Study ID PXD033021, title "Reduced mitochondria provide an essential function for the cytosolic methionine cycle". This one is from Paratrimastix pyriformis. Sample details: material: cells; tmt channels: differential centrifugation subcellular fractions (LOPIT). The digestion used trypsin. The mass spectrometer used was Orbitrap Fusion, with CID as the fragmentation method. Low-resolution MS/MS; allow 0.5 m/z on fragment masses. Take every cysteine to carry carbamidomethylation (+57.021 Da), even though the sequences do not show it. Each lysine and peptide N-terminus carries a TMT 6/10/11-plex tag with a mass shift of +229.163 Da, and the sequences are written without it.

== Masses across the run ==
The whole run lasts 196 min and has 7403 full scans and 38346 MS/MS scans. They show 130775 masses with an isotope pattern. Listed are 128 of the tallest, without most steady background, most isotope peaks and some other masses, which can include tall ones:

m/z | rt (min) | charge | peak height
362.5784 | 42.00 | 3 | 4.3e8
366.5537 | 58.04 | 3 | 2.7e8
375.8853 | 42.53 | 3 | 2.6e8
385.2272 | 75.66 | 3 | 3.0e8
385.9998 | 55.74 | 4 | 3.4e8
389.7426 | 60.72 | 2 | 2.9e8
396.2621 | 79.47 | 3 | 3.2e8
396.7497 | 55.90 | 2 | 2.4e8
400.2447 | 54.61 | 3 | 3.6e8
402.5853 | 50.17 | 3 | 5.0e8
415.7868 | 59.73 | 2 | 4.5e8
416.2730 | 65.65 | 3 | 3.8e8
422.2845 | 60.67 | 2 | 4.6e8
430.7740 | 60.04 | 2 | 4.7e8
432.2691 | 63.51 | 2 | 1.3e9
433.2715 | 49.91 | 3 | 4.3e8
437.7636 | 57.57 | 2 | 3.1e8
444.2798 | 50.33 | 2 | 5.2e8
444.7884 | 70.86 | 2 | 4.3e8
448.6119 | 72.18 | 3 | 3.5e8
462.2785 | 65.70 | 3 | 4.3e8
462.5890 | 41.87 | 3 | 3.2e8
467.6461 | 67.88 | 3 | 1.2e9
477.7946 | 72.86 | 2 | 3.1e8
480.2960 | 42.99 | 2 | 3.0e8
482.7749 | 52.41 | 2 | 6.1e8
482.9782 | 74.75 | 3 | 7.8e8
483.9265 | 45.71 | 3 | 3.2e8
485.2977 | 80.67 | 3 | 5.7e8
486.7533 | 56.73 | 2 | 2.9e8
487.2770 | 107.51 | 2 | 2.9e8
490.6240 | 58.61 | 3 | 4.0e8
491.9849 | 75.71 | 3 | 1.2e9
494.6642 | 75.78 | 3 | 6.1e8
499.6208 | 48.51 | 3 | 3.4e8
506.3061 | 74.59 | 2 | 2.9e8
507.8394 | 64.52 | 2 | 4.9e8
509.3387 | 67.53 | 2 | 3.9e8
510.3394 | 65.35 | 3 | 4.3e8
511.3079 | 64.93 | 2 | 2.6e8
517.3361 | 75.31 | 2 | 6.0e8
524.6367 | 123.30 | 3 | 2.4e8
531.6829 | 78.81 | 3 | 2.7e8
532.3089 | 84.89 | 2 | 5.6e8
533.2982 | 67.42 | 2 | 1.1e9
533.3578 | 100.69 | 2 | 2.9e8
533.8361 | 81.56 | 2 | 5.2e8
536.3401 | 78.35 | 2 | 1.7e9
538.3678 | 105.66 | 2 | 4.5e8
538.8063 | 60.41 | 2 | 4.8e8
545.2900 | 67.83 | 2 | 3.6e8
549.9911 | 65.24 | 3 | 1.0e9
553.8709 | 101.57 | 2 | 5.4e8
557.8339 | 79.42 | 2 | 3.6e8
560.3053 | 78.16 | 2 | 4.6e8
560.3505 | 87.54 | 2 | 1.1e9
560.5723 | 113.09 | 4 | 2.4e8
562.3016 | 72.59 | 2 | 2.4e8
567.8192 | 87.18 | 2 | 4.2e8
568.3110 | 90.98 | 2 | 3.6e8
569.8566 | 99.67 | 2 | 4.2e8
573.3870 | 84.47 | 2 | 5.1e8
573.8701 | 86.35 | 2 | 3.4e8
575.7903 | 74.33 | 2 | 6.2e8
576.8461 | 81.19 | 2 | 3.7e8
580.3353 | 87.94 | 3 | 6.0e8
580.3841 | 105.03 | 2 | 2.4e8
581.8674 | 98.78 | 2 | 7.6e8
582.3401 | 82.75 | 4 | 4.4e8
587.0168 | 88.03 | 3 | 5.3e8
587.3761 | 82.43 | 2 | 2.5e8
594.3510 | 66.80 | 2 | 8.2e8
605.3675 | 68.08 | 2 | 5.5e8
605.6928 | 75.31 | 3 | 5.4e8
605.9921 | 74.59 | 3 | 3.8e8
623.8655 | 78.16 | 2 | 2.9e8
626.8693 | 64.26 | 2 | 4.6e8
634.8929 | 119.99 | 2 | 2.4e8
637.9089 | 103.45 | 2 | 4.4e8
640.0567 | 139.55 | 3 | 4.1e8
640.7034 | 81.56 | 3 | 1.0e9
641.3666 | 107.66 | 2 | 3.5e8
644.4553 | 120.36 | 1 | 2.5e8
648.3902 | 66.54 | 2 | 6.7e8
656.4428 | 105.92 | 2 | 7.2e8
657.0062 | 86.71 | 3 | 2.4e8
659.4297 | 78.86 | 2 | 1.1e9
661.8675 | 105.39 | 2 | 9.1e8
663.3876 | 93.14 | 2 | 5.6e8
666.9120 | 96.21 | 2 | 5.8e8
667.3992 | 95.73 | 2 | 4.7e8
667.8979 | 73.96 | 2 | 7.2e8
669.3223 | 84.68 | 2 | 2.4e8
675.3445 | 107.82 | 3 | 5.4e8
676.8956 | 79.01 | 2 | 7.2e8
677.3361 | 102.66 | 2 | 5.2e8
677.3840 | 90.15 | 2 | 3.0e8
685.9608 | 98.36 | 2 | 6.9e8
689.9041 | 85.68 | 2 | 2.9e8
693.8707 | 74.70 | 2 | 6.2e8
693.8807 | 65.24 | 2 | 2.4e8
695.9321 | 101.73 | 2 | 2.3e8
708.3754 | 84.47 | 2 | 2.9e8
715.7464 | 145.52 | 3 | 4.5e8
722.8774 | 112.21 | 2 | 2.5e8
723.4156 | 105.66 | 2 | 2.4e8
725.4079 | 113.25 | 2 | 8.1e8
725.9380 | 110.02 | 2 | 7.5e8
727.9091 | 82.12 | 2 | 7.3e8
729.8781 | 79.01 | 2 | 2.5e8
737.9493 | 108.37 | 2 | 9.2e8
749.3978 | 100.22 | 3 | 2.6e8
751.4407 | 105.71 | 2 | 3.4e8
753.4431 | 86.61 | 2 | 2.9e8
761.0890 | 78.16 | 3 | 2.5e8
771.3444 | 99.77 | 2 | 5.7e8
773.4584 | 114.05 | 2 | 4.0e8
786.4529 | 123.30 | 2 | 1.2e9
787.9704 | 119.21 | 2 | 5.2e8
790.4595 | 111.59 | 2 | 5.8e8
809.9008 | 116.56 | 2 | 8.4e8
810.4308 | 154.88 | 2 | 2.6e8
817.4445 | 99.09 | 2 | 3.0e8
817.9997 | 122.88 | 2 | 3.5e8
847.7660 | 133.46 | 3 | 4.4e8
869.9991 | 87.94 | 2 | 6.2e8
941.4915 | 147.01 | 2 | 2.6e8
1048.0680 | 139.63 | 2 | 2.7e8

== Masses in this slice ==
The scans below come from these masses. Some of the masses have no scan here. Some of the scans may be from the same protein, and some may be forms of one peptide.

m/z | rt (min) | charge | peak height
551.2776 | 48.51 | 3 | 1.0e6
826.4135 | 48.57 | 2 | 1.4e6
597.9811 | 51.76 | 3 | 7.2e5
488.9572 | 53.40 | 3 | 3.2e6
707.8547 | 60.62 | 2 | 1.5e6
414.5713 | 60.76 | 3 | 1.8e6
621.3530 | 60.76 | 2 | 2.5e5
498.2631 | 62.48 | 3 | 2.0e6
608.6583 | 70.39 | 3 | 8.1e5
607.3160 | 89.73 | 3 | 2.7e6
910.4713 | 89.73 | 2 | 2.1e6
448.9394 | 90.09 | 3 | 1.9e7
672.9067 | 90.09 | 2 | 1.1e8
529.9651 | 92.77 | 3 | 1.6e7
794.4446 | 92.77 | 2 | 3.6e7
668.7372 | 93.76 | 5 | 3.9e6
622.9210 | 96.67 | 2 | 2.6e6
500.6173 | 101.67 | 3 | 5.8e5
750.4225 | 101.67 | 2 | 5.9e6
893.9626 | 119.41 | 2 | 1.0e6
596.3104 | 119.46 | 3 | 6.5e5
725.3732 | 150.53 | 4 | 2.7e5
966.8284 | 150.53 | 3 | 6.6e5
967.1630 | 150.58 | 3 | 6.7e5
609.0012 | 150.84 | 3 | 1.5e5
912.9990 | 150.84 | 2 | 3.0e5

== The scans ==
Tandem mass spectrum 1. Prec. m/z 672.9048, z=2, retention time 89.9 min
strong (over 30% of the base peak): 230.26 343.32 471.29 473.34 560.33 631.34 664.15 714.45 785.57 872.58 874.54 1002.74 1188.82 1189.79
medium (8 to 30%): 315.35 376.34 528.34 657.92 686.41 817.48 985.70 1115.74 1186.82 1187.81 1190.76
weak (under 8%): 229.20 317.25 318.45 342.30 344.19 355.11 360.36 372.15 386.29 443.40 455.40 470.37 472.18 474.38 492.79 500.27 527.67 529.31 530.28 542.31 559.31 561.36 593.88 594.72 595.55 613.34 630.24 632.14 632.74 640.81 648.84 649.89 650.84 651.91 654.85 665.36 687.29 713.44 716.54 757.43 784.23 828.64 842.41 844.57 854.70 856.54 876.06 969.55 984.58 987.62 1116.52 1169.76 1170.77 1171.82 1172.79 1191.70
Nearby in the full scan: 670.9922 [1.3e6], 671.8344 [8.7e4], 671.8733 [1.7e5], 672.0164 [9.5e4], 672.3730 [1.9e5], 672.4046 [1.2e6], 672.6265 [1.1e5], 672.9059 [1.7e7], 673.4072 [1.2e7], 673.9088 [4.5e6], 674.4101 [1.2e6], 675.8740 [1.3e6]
Proposed sequence: LQGWASPK
Est. probability: 0.99
Annotated peaks:
a_1	315.35
b_1	343.32
y_1	376.34
a_2	443.40
b_2	471.29
b_2 M+1	472.18
y_2	473.34
y_2 M+1	474.38
y_7-H2O++	492.79
a_3	500.27
b_3	528.34
b_3 M+1	529.31
y_3-H2O	542.31
y_3	560.33
y_3 M+1	561.36
y_4	631.34
precursor-H2O++	664.15
a_4	686.41
b_4	714.45
a_5	757.43
b_5	785.57
y_5	817.48
a_6	844.57
b_6	872.58
y_6	874.54
b_7	969.55
y_7-H2O	984.58
y_7	1002.74

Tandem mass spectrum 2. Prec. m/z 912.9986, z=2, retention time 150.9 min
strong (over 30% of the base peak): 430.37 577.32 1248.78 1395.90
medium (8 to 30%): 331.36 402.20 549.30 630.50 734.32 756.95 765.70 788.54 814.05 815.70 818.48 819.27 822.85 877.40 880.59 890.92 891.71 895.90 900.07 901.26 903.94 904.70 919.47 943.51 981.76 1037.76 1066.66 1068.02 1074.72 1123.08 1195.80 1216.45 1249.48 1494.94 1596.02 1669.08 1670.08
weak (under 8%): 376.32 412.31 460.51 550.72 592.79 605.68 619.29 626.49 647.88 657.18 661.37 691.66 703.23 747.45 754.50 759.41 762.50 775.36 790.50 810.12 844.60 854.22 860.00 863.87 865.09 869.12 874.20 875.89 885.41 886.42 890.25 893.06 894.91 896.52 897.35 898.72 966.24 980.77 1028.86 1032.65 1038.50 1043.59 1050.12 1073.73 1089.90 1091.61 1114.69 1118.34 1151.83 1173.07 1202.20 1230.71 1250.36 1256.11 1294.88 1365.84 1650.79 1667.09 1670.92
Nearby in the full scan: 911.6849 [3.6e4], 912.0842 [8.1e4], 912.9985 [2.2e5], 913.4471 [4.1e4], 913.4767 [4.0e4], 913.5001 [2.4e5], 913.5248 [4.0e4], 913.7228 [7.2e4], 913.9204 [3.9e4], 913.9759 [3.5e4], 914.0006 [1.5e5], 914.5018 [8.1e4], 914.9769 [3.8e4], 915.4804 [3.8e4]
Proposed sequence: TVFPNMFEVATALR
Est. probability: 0.99
Annotated peaks:
b_1	331.36
b_2-H2O	412.31
b_2	430.37
y_4	460.51
b_3	577.32
y_6	630.50
b_5	788.54
precursor-H2O++	903.94
b_6	919.47
y_9	1037.76
b_7	1066.66
y_10	1151.83
b_8	1195.80
y_11-H2O	1230.71
y_11	1248.78
b_9	1294.88
b_10	1365.84
y_12	1395.90
y_13	1494.94

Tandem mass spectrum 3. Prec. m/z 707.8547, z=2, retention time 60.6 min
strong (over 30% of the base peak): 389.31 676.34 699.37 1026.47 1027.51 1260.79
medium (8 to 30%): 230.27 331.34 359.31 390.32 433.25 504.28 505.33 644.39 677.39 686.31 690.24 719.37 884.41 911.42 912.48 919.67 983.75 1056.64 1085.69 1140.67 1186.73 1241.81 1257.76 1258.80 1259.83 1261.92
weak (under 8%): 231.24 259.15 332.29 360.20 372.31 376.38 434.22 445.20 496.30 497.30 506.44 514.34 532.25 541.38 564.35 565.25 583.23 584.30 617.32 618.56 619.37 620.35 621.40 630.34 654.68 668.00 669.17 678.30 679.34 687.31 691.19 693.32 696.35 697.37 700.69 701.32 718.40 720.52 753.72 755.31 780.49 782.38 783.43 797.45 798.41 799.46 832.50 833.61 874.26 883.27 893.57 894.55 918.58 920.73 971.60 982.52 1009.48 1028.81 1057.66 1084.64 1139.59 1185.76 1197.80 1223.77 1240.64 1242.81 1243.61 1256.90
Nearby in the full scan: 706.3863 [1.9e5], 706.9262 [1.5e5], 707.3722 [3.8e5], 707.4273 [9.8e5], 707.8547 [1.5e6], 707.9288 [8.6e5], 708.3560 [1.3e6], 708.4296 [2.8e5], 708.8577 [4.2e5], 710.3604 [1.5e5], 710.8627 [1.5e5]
Proposed sequence: TNSSYEDLTR
Est. probability: 0.99
Annotated peaks:
y_2-NH3	259.15
b_1	331.34
y_3-NH3	372.31
y_3	389.31
y_7-H2O++	433.25
b_2	445.20
y_4 or a_3	504.28
b_3-H2O	514.34
b_3	532.25
b_5	782.38
b_6-H2O	893.57
b_6	911.42
b_7-NH3	1009.48
b_7	1026.47
y_9	1084.64
b_8	1139.59
b_9	1240.64

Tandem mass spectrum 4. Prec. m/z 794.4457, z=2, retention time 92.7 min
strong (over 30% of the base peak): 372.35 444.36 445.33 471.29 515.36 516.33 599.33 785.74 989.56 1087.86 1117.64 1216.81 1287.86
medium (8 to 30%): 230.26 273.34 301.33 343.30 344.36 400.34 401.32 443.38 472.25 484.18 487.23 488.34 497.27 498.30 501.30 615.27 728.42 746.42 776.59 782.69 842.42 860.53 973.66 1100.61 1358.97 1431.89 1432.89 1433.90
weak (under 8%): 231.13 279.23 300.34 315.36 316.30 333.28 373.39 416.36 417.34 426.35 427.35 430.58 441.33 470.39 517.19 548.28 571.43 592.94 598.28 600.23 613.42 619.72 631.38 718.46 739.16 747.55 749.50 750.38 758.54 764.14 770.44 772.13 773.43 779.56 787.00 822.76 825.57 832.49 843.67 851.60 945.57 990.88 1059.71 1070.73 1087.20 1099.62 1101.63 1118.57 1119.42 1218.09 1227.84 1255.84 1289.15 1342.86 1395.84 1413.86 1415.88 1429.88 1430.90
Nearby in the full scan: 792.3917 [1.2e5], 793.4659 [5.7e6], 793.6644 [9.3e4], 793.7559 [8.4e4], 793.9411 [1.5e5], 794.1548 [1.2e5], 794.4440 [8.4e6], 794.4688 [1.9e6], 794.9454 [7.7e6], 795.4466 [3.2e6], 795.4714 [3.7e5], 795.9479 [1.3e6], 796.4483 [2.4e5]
Proposed sequence: AAVQFNINPASAR
Est. probability: 0.99
Annotated peaks:
a_1	273.34
b_1	301.33
y_3-H2O	315.36
y_3	333.28
a_2	344.36
b_2	372.35
b_2 M+1	373.39
a_3	443.38
b_3	471.29
b_3 M+1	472.25
y_5-NH3	484.18
y_5	501.30
a_4	571.43
y_6-NH3	598.28
b_4	599.33
b_4 M+1	600.23
y_6	615.27
a_5	718.46
y_7 or b_5-H2O	728.42
b_5	746.42
b_5 M+1	747.55
precursor-H2O++	785.74
y_8-NH3	825.57
a_6	832.49
y_8	842.42
b_6	860.53
b_7	973.66
y_9	989.56
a_8	1059.71
b_8-NH3	1070.73
b_8	1087.86
y_10-H2O	1099.62
y_10-NH3	1100.61
y_10-NH3 M+1	1101.63
y_10	1117.64
y_10 M+1	1118.57
y_11	1216.81
b_10	1255.84
y_12	1287.86
b_11	1342.86
b_12-H2O	1395.84
b_12	1413.86

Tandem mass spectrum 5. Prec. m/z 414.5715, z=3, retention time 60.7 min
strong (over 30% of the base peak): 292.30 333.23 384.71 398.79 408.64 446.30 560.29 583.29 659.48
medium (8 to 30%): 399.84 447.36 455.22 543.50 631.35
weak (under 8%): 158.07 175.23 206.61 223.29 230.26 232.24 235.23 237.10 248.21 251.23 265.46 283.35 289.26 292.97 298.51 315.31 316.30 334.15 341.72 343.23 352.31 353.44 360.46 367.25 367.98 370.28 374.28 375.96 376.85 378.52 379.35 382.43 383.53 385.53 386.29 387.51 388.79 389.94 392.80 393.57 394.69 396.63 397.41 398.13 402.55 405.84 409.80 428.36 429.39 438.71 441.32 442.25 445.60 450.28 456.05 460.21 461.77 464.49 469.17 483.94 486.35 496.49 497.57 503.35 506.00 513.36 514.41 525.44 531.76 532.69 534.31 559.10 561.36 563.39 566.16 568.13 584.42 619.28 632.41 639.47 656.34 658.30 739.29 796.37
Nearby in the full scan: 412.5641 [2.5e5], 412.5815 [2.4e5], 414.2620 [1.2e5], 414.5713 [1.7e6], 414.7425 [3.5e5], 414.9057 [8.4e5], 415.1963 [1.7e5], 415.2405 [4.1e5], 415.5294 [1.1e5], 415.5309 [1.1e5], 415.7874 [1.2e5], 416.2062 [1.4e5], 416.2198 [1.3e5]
Proposed sequence: ICGVHLTGR
Est. probability: 0.99
Annotated peaks:
y_1	175.23
y_2	232.24
y_5++	292.30
y_3	333.23
y_6++	341.72
b_1	343.23
y_7++	370.28
b_5++	398.79
precursor-H2O+++	408.64
y_4	446.30
y_4 M+1	447.36
y_8++	450.28
b_6++	455.22
b_2	503.35
b_8++	534.31
b_3	560.29
b_3 M+1	561.36
y_5	583.29
y_5 M+1	584.42
a_4	631.35
b_4	659.48
b_5	796.37

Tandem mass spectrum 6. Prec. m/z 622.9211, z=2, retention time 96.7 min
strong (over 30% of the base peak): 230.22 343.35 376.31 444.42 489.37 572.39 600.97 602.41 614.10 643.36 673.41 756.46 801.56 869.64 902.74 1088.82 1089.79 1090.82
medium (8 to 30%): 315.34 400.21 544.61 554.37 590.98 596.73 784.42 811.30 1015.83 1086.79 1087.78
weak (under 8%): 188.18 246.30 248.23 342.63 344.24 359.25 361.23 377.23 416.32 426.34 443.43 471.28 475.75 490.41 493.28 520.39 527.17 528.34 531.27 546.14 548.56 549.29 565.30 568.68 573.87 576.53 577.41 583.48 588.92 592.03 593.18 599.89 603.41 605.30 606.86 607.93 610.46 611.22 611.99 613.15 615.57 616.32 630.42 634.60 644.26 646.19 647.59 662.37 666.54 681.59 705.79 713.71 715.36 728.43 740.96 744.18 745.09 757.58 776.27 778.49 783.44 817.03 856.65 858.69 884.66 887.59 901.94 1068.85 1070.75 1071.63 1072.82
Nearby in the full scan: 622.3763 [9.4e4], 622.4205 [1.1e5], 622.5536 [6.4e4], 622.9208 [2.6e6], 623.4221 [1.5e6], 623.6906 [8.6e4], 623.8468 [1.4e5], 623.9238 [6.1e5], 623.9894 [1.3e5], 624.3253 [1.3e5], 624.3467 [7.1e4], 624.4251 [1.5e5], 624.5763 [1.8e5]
Proposed sequence: LTQAILK
Est. probability: 0.99
Annotated peaks:
a_1	315.34
b_1	343.35
y_1-NH3	359.25
y_1	376.31
y_1 M+1	377.23
a_2	416.32
b_2-H2O	426.34
b_2	444.42
y_2	489.37
y_2 M+1	490.41
a_3	544.61
b_3-H2O	554.37
b_3	572.39
y_3	602.41
y_3 M+1	603.41
precursor-H2O++	614.10
b_4	643.36
b_4 M+1	644.26
y_4	673.41
b_5	756.46
b_5 M+1	757.58
y_5-NH3	784.42
y_5	801.56
b_6	869.64
y_6-H2O	884.66
y_6	902.74

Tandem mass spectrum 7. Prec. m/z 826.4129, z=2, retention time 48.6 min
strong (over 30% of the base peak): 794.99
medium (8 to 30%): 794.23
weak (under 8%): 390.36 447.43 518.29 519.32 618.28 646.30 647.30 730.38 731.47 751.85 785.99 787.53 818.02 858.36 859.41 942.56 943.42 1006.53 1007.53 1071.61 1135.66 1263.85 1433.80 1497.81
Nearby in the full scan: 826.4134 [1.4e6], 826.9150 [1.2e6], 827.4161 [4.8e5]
Proposed sequence: CGAQPDM(+15.99)EAAK
Est. probability: 0.99
Annotated peaks:
b_4	646.30
y_5	794.23
b_6	858.36
y_7	1006.53

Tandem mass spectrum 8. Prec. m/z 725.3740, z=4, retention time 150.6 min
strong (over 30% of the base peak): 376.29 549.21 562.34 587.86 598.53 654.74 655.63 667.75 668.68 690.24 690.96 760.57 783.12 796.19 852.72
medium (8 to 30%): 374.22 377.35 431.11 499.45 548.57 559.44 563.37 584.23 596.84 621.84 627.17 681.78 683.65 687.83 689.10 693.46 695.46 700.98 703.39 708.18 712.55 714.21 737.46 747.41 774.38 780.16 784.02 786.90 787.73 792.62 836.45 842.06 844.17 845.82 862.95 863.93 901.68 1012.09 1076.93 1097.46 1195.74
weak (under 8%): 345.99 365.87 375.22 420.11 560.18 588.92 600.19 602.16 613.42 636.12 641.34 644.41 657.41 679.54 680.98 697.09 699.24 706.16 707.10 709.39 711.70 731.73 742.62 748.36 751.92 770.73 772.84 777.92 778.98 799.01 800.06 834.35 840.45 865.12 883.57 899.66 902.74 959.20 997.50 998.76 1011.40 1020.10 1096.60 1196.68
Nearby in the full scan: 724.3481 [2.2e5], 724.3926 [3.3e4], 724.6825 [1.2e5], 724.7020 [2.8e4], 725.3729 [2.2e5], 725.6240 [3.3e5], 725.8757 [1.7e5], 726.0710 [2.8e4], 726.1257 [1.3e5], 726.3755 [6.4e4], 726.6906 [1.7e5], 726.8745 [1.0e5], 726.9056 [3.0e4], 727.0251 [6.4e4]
Proposed sequence: EFTEFGGVVLANACGPCIGQWK
Est. probability: 0.99
Annotated peaks:
y_4++	374.22
y_1	376.29
y_1 M+1	377.35
y_7++	559.44
y_2	562.34
y_8++	587.86
y_9++	667.75
y_3 or b_11++	690.24
y_10++	703.39
y_4	747.41
y_4 M+1	748.36
y_11++	760.57
b_13++	783.12
y_12++	796.19
y_13++	852.72
b_14++	862.95
b_5	883.57
b_7	997.50
b_17++	1020.10
b_18++	1076.93
b_8	1096.60
b_9	1195.74
b_9 M+1	1196.68

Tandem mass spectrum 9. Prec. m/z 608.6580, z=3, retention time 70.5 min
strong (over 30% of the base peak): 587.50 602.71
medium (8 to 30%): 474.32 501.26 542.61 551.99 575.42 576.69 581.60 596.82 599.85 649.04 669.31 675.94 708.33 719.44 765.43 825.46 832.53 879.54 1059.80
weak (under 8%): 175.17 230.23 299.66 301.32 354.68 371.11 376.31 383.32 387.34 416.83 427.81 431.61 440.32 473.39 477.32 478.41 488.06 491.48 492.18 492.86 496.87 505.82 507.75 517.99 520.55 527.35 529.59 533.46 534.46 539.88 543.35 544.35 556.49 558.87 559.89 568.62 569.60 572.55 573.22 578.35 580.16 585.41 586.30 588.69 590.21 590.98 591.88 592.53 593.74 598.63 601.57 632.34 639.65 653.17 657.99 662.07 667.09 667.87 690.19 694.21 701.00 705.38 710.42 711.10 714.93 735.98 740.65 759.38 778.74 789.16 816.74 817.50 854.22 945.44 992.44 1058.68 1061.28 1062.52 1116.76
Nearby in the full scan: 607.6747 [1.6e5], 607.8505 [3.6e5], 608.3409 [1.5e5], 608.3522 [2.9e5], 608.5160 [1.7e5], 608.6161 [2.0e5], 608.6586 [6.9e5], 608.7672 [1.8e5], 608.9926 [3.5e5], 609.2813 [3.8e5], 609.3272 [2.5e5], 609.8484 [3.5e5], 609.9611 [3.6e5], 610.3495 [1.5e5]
Proposed sequence: ATVPAYLNGPHSPDR
Est. probability: 0.99
Annotated peaks:
y_1	175.17
b_1	301.32
y_3	387.34
y_4	474.32
b_3	501.26
precursor-H2O+++	602.71
b_5	669.31
b_11++	675.94
y_6	708.33
b_12++	719.44
y_7	765.43
b_14++	825.46
b_6	832.53
y_8	879.54
b_8	1059.80
b_9	1116.76

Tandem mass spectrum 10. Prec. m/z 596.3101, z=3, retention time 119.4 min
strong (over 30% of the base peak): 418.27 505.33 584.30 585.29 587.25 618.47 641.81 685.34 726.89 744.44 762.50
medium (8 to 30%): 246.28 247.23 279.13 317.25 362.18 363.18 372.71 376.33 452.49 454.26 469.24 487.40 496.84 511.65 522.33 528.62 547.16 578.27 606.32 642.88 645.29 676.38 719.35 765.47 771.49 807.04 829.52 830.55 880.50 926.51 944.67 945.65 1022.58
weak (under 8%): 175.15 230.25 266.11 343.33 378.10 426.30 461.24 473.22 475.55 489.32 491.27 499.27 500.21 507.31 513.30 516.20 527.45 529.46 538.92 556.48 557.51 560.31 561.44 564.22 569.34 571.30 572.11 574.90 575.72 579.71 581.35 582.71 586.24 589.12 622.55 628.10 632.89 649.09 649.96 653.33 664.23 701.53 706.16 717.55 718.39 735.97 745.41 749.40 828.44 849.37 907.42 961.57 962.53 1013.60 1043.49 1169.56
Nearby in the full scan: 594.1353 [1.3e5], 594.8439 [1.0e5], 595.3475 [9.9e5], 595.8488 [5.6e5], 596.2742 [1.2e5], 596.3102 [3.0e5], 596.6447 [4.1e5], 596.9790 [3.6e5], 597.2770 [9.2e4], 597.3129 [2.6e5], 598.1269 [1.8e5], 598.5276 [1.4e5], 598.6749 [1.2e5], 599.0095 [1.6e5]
Proposed sequence: TNAEVYDFLSTAAR
Est. probability: 0.99
Annotated peaks:
y_1	175.15
y_2	246.28
y_3	317.25
b_5++	372.71
y_4	418.27
b_6++	454.26
y_5-H2O	487.40
b_3-NH3	499.27
y_5	505.33
y_9++	522.33
y_6	618.47
b_9++	641.81
b_4	645.29
b_10-H2O++	676.38
b_10++	685.34
b_11-H2O++	726.89
b_11++	735.97
b_5	744.44
b_5 M+1	745.41
b_12-H2O++	762.50
y_7	765.47
b_12++	771.49
b_13++	807.04
y_8	880.50
b_7	1022.58
y_9	1043.49
b_8	1169.56

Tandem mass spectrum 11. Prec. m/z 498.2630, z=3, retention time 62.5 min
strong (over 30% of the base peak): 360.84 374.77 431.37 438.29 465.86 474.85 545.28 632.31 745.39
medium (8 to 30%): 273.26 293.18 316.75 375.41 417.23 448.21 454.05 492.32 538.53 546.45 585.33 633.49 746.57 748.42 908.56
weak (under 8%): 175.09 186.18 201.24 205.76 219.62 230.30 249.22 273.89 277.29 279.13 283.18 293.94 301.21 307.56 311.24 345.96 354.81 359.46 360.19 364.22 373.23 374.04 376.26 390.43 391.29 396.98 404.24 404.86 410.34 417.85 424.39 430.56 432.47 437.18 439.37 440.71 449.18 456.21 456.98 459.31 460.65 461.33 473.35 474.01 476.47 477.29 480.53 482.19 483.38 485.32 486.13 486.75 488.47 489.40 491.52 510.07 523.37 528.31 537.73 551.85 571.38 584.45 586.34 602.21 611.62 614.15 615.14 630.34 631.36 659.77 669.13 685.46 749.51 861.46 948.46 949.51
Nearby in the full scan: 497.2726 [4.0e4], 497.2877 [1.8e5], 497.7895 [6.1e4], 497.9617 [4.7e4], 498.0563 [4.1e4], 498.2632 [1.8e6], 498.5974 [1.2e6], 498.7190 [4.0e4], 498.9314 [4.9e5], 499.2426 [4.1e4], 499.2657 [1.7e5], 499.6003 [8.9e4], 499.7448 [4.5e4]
Proposed sequence: AHFYISPGSER
Est. probability: 0.99
Annotated peaks:
y_1	175.09
a_1 or y_5++	273.26
b_3++	293.18
b_1	301.21
y_6++	316.75
b_4++	374.77
b_5++	431.37
b_2	438.29
b_2 M+1	439.37
y_4	448.21
y_4 M+1	449.18
b_6-H2O++	465.86
b_6++	474.85
precursor-H2O+++	492.32
b_7++	523.37
y_5	545.28
y_5 M+1	546.45
b_3	585.33
y_6	632.31
y_6 M+1	633.49
y_7	745.39
y_7 M+1	746.57
b_4	748.42
b_4 M+1	749.51
b_5	861.46
y_8	908.56
b_6	948.46
b_6 M+1	949.51

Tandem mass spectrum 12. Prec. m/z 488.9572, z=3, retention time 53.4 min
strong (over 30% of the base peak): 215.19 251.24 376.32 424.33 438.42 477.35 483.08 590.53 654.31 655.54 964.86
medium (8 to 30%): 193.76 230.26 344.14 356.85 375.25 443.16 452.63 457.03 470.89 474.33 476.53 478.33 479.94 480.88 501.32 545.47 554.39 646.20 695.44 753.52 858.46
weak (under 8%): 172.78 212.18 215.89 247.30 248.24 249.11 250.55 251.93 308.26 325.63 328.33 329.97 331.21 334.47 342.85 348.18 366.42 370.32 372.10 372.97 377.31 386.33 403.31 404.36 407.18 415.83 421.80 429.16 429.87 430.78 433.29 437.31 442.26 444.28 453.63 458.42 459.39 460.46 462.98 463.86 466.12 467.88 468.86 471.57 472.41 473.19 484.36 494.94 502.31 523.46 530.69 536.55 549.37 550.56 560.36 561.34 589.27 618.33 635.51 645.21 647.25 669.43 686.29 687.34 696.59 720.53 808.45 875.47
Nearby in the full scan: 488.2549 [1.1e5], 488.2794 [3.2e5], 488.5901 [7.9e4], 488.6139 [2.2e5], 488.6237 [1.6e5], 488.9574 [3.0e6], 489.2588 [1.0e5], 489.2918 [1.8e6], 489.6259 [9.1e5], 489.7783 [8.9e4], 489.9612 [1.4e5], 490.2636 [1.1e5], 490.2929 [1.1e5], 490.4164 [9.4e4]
Proposed sequence: RDPNYITK
Est. probability: 0.99
Annotated peaks:
b_1++	193.76
b_2++	251.24
b_4++	356.85
y_1	376.32
b_1	386.33
b_5++	438.42
y_2-H2O	459.39
y_2	477.35
y_2 M+1	478.33
b_2-NH3	484.36
b_2	501.32
b_2 M+1	502.31
b_7++	545.47
y_3	590.53
b_4-NH3	695.44
b_4-NH3 M+1	696.59
y_4	753.52
b_5-NH3	858.46
b_5	875.47

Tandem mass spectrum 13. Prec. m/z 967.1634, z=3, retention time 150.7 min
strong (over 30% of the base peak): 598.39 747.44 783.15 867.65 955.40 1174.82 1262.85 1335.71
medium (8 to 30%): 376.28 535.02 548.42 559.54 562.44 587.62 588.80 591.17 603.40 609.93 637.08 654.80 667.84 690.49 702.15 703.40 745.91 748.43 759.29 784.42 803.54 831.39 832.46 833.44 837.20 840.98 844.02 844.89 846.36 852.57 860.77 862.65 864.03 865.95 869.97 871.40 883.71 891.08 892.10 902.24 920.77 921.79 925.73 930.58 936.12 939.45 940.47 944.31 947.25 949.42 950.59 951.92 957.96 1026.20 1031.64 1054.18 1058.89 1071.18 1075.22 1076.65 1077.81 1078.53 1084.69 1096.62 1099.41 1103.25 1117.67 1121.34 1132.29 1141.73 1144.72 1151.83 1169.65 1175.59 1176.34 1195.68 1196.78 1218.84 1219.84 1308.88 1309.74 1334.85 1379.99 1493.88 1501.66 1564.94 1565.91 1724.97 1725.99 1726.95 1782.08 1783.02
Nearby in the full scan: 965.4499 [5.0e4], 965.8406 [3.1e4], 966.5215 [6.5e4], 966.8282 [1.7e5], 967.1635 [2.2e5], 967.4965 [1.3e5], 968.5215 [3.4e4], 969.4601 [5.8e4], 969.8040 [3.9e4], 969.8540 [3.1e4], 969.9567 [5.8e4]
Proposed sequence: EFTEFGGVVLANACGPCIGQWK isolated at M+1
Est. probability: 0.98
Annotated peaks:
y_1	376.28
y_7++	559.54
y_2	562.44
b_9++	598.39
y_3	690.49
y_4	747.44
y_4 M+1	748.43
b_13++	783.15
y_13++	852.57
y_5	860.77
b_5	883.71
y_14++	902.24
y_15++	951.92
b_18++	1076.65
b_8-H2O	1078.53
b_8	1096.62
y_7	1117.67
y_8	1174.82
b_9	1195.68
b_9 M+1	1196.78
b_10	1308.88
b_10 M+1	1309.74
y_9	1334.85
b_11	1379.99
b_12	1493.88
b_13	1564.94
b_13 M+1	1565.91
b_14	1724.97
b_14 M+1	1725.99
b_15	1782.08
b_15 M+1	1783.02

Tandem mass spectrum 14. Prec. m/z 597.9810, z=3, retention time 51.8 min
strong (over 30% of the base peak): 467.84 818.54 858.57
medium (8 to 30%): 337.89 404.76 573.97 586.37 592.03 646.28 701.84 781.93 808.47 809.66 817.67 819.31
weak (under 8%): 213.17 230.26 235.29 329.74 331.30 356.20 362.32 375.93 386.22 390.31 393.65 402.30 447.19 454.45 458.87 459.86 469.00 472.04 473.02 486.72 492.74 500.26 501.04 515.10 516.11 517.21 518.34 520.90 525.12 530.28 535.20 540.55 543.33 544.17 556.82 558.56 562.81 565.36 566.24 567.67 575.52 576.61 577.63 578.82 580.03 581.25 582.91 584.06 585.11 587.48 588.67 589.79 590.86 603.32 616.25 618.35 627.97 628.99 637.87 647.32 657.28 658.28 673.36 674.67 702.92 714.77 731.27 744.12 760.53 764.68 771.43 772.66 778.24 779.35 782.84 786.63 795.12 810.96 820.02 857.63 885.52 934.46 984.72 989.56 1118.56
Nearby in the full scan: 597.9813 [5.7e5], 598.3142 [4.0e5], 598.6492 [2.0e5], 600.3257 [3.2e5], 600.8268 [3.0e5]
Proposed sequence: CGAQPDMEAAKR
Est. probability: 0.99
Annotated peaks:
y_4++	337.89
b_1	390.31
y_6++	467.84
b_3-H2O	500.26
b_3	518.34
y_8++	573.97
b_9-H2O++ or y_3-NH3	586.37
precursor-H2O+++	592.03
b_4	646.28
b_4 M+1	647.32
y_11++	701.84
y_5-NH3	786.63
b_6	858.57
b_8	1118.56

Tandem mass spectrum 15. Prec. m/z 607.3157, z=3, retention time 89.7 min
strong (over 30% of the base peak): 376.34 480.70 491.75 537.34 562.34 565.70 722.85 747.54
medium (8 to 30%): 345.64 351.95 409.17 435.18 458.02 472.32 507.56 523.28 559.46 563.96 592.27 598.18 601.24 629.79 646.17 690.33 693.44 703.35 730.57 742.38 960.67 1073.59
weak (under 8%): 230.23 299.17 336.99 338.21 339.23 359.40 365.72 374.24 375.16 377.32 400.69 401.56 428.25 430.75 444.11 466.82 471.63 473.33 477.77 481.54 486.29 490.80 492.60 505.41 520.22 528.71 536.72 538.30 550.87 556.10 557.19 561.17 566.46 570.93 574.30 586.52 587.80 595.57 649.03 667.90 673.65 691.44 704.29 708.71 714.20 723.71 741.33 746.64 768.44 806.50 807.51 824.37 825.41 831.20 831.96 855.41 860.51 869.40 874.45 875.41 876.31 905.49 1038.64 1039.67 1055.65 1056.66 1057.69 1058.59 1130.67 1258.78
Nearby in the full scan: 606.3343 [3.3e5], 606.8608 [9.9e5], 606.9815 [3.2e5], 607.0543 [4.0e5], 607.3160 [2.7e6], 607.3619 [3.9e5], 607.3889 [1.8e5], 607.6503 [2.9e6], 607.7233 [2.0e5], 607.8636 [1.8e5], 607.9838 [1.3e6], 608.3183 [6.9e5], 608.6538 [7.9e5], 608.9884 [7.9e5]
Relative to scan 8, the neutral mass is about 1078.54 Da lighter. Recurring here: scan 8's y_1, y_2, y_4, y_7++ and y_9++. Moved by the same mass, divided by the ion's charge: scan 8's b_17++ to 480.70 (b_7++ here), b_18++ to 537.34 (b_8++ here).
Proposed sequence: ANACGPCIGQWK
Est. probability: 0.99
Annotated peaks:
y_3++	345.64
y_1	376.34
y_1 M+1	377.32
b_7++	480.70
b_3	486.29
b_8++	537.34
y_7++	559.46
y_2	562.34
b_9++	565.70
b_10++	629.79
b_4	646.17
y_9++	667.90
y_3	690.33
y_3 M+1	691.44
b_5 or y_10++	703.35
b_11++	722.85
y_4-NH3	730.57
y_4	747.54
y_5	860.51
b_7	960.67
b_8	1073.59
b_9	1130.67

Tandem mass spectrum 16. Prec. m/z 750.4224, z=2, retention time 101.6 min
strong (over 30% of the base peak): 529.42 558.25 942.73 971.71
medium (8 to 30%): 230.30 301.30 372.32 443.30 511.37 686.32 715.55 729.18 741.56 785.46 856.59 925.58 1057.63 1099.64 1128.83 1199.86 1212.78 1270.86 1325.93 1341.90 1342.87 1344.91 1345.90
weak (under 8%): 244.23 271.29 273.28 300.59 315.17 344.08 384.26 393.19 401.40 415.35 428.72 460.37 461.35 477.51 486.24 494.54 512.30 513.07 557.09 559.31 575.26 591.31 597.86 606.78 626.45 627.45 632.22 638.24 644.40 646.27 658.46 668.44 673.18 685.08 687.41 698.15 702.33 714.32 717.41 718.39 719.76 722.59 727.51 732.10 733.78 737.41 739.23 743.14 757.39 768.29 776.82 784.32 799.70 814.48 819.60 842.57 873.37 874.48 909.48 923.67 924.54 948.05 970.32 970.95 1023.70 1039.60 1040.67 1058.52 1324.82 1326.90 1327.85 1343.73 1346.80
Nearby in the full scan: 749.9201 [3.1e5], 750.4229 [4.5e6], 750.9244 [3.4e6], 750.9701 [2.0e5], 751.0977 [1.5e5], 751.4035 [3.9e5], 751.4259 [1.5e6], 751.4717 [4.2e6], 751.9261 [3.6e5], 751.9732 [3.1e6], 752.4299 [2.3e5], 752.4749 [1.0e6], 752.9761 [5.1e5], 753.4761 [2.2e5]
Proposed sequence: AAADQVADQLLR
Est. probability: 0.99
Annotated peaks:
a_1	273.28
b_1	301.30
b_2	372.32
y_3-NH3	384.26
y_3	401.40
b_3	443.30
y_4-H2O	511.37
y_4	529.42
b_4	558.25
b_4 M+1	559.31
y_5	644.40
b_5	686.32
b_5 M+1	687.41
y_6	715.55
precursor-H2O++	741.56
b_6	785.46
y_7	814.48
b_7	856.59
y_8-H2O	924.54
y_8-NH3	925.58
y_8	942.73
b_8	971.71
y_9-H2O	1039.60
y_9	1057.63
y_9 M+1	1058.52
b_9	1099.64
y_10	1128.83
y_11	1199.86
b_10	1212.78
b_11	1325.93
b_11 M+1	1326.90

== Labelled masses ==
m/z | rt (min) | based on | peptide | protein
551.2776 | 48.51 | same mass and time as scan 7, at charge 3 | CGAQPDM(+15.99)EAAK | Aconitate hydratase, mitochondrial (A0ABQ8UQ67)
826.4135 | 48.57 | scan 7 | CGAQPDM(+15.99)EAAK | Aconitate hydratase, mitochondrial (A0ABQ8UQ67)
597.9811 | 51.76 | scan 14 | CGAQPDMEAAKR | Aconitate hydratase, mitochondrial (A0ABQ8UQ67)
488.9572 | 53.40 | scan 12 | RDPNYITK | Eukaryotic translation initiation factor 5 (A0ABQ8UN48)
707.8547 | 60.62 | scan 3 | TNSSYEDLTR | Aconitate hydratase, mitochondrial (A0ABQ8UQ67)
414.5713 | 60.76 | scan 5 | ICGVHLTGR | Aconitate hydratase, mitochondrial (A0ABQ8UQ67)
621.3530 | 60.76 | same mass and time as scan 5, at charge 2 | ICGVHLTGR | Aconitate hydratase, mitochondrial (A0ABQ8UQ67)
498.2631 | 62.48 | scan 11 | AHFYISPGSER | Aconitate hydratase, mitochondrial (A0ABQ8UQ67)
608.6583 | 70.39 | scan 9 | ATVPAYLNGPHSPDR | Aconitate hydratase, mitochondrial (A0ABQ8UQ67)
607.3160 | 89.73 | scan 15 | ANACGPCIGQWK | Aconitate hydratase, mitochondrial (A0ABQ8UQ67)
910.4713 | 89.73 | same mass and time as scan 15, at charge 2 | ANACGPCIGQWK | Aconitate hydratase, mitochondrial (A0ABQ8UQ67)
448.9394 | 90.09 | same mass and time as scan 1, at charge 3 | LQGWASPK | Aconitate hydratase, mitochondrial (A0ABQ8UQ67)
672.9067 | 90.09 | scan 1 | LQGWASPK | Aconitate hydratase, mitochondrial (A0ABQ8UQ67)
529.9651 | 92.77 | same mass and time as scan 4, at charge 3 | AAVQFNINPASAR | Aconitate hydratase, mitochondrial (A0ABQ8UQ67)
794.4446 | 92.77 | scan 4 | AAVQFNINPASAR | Aconitate hydratase, mitochondrial (A0ABQ8UQ67)
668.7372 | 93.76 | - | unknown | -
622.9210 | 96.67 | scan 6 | LTQAILK | Eukaryotic translation initiation factor 5 (A0ABQ8UN48)
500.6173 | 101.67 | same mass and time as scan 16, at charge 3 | AAADQVADQLLR | Aconitate hydratase, mitochondrial (A0ABQ8UQ67)
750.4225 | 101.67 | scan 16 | AAADQVADQLLR | Aconitate hydratase, mitochondrial (A0ABQ8UQ67)
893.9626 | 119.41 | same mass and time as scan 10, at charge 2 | TNAEVYDFLSTAAR | Aconitate hydratase, mitochondrial (A0ABQ8UQ67)
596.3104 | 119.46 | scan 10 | TNAEVYDFLSTAAR | Aconitate hydratase, mitochondrial (A0ABQ8UQ67)
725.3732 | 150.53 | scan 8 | EFTEFGGVVLANACGPCIGQWK | Aconitate hydratase, mitochondrial (A0ABQ8UQ67)
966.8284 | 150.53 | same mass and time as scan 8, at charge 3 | EFTEFGGVVLANACGPCIGQWK | Aconitate hydratase, mitochondrial (A0ABQ8UQ67)
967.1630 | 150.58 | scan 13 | EFTEFGGVVLANACGPCIGQWK isolated at M+1 | Aconitate hydratase, mitochondrial (A0ABQ8UQ67)
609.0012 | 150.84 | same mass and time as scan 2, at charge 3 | TVFPNMFEVATALR | Eukaryotic translation initiation factor 5 (A0ABQ8UN48)
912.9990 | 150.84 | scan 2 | TVFPNMFEVATALR | Eukaryotic translation initiation factor 5 (A0ABQ8UN48)

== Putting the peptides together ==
- Scans 1, 3, 4, 5, 7, 8, 9, 10, 11, 13, 14, 15 and 16: 12 peptides of Aconitate hydratase, mitochondrial (PAPYR_5378, A0ABQ8UQ67). These scans cover residues 109-134, 207-223, 295-306, 322-336, 365-374, 392-402, 415-436 and 536-548 of its 780 residues.
- Scans 2, 6 and 12: 3 peptides of Eukaryotic translation initiation factor 5 (PAPYR_3947, A0ABQ8UN48). These scans cover residues 1071-1092 and 1172-1178 of its 1515 residues.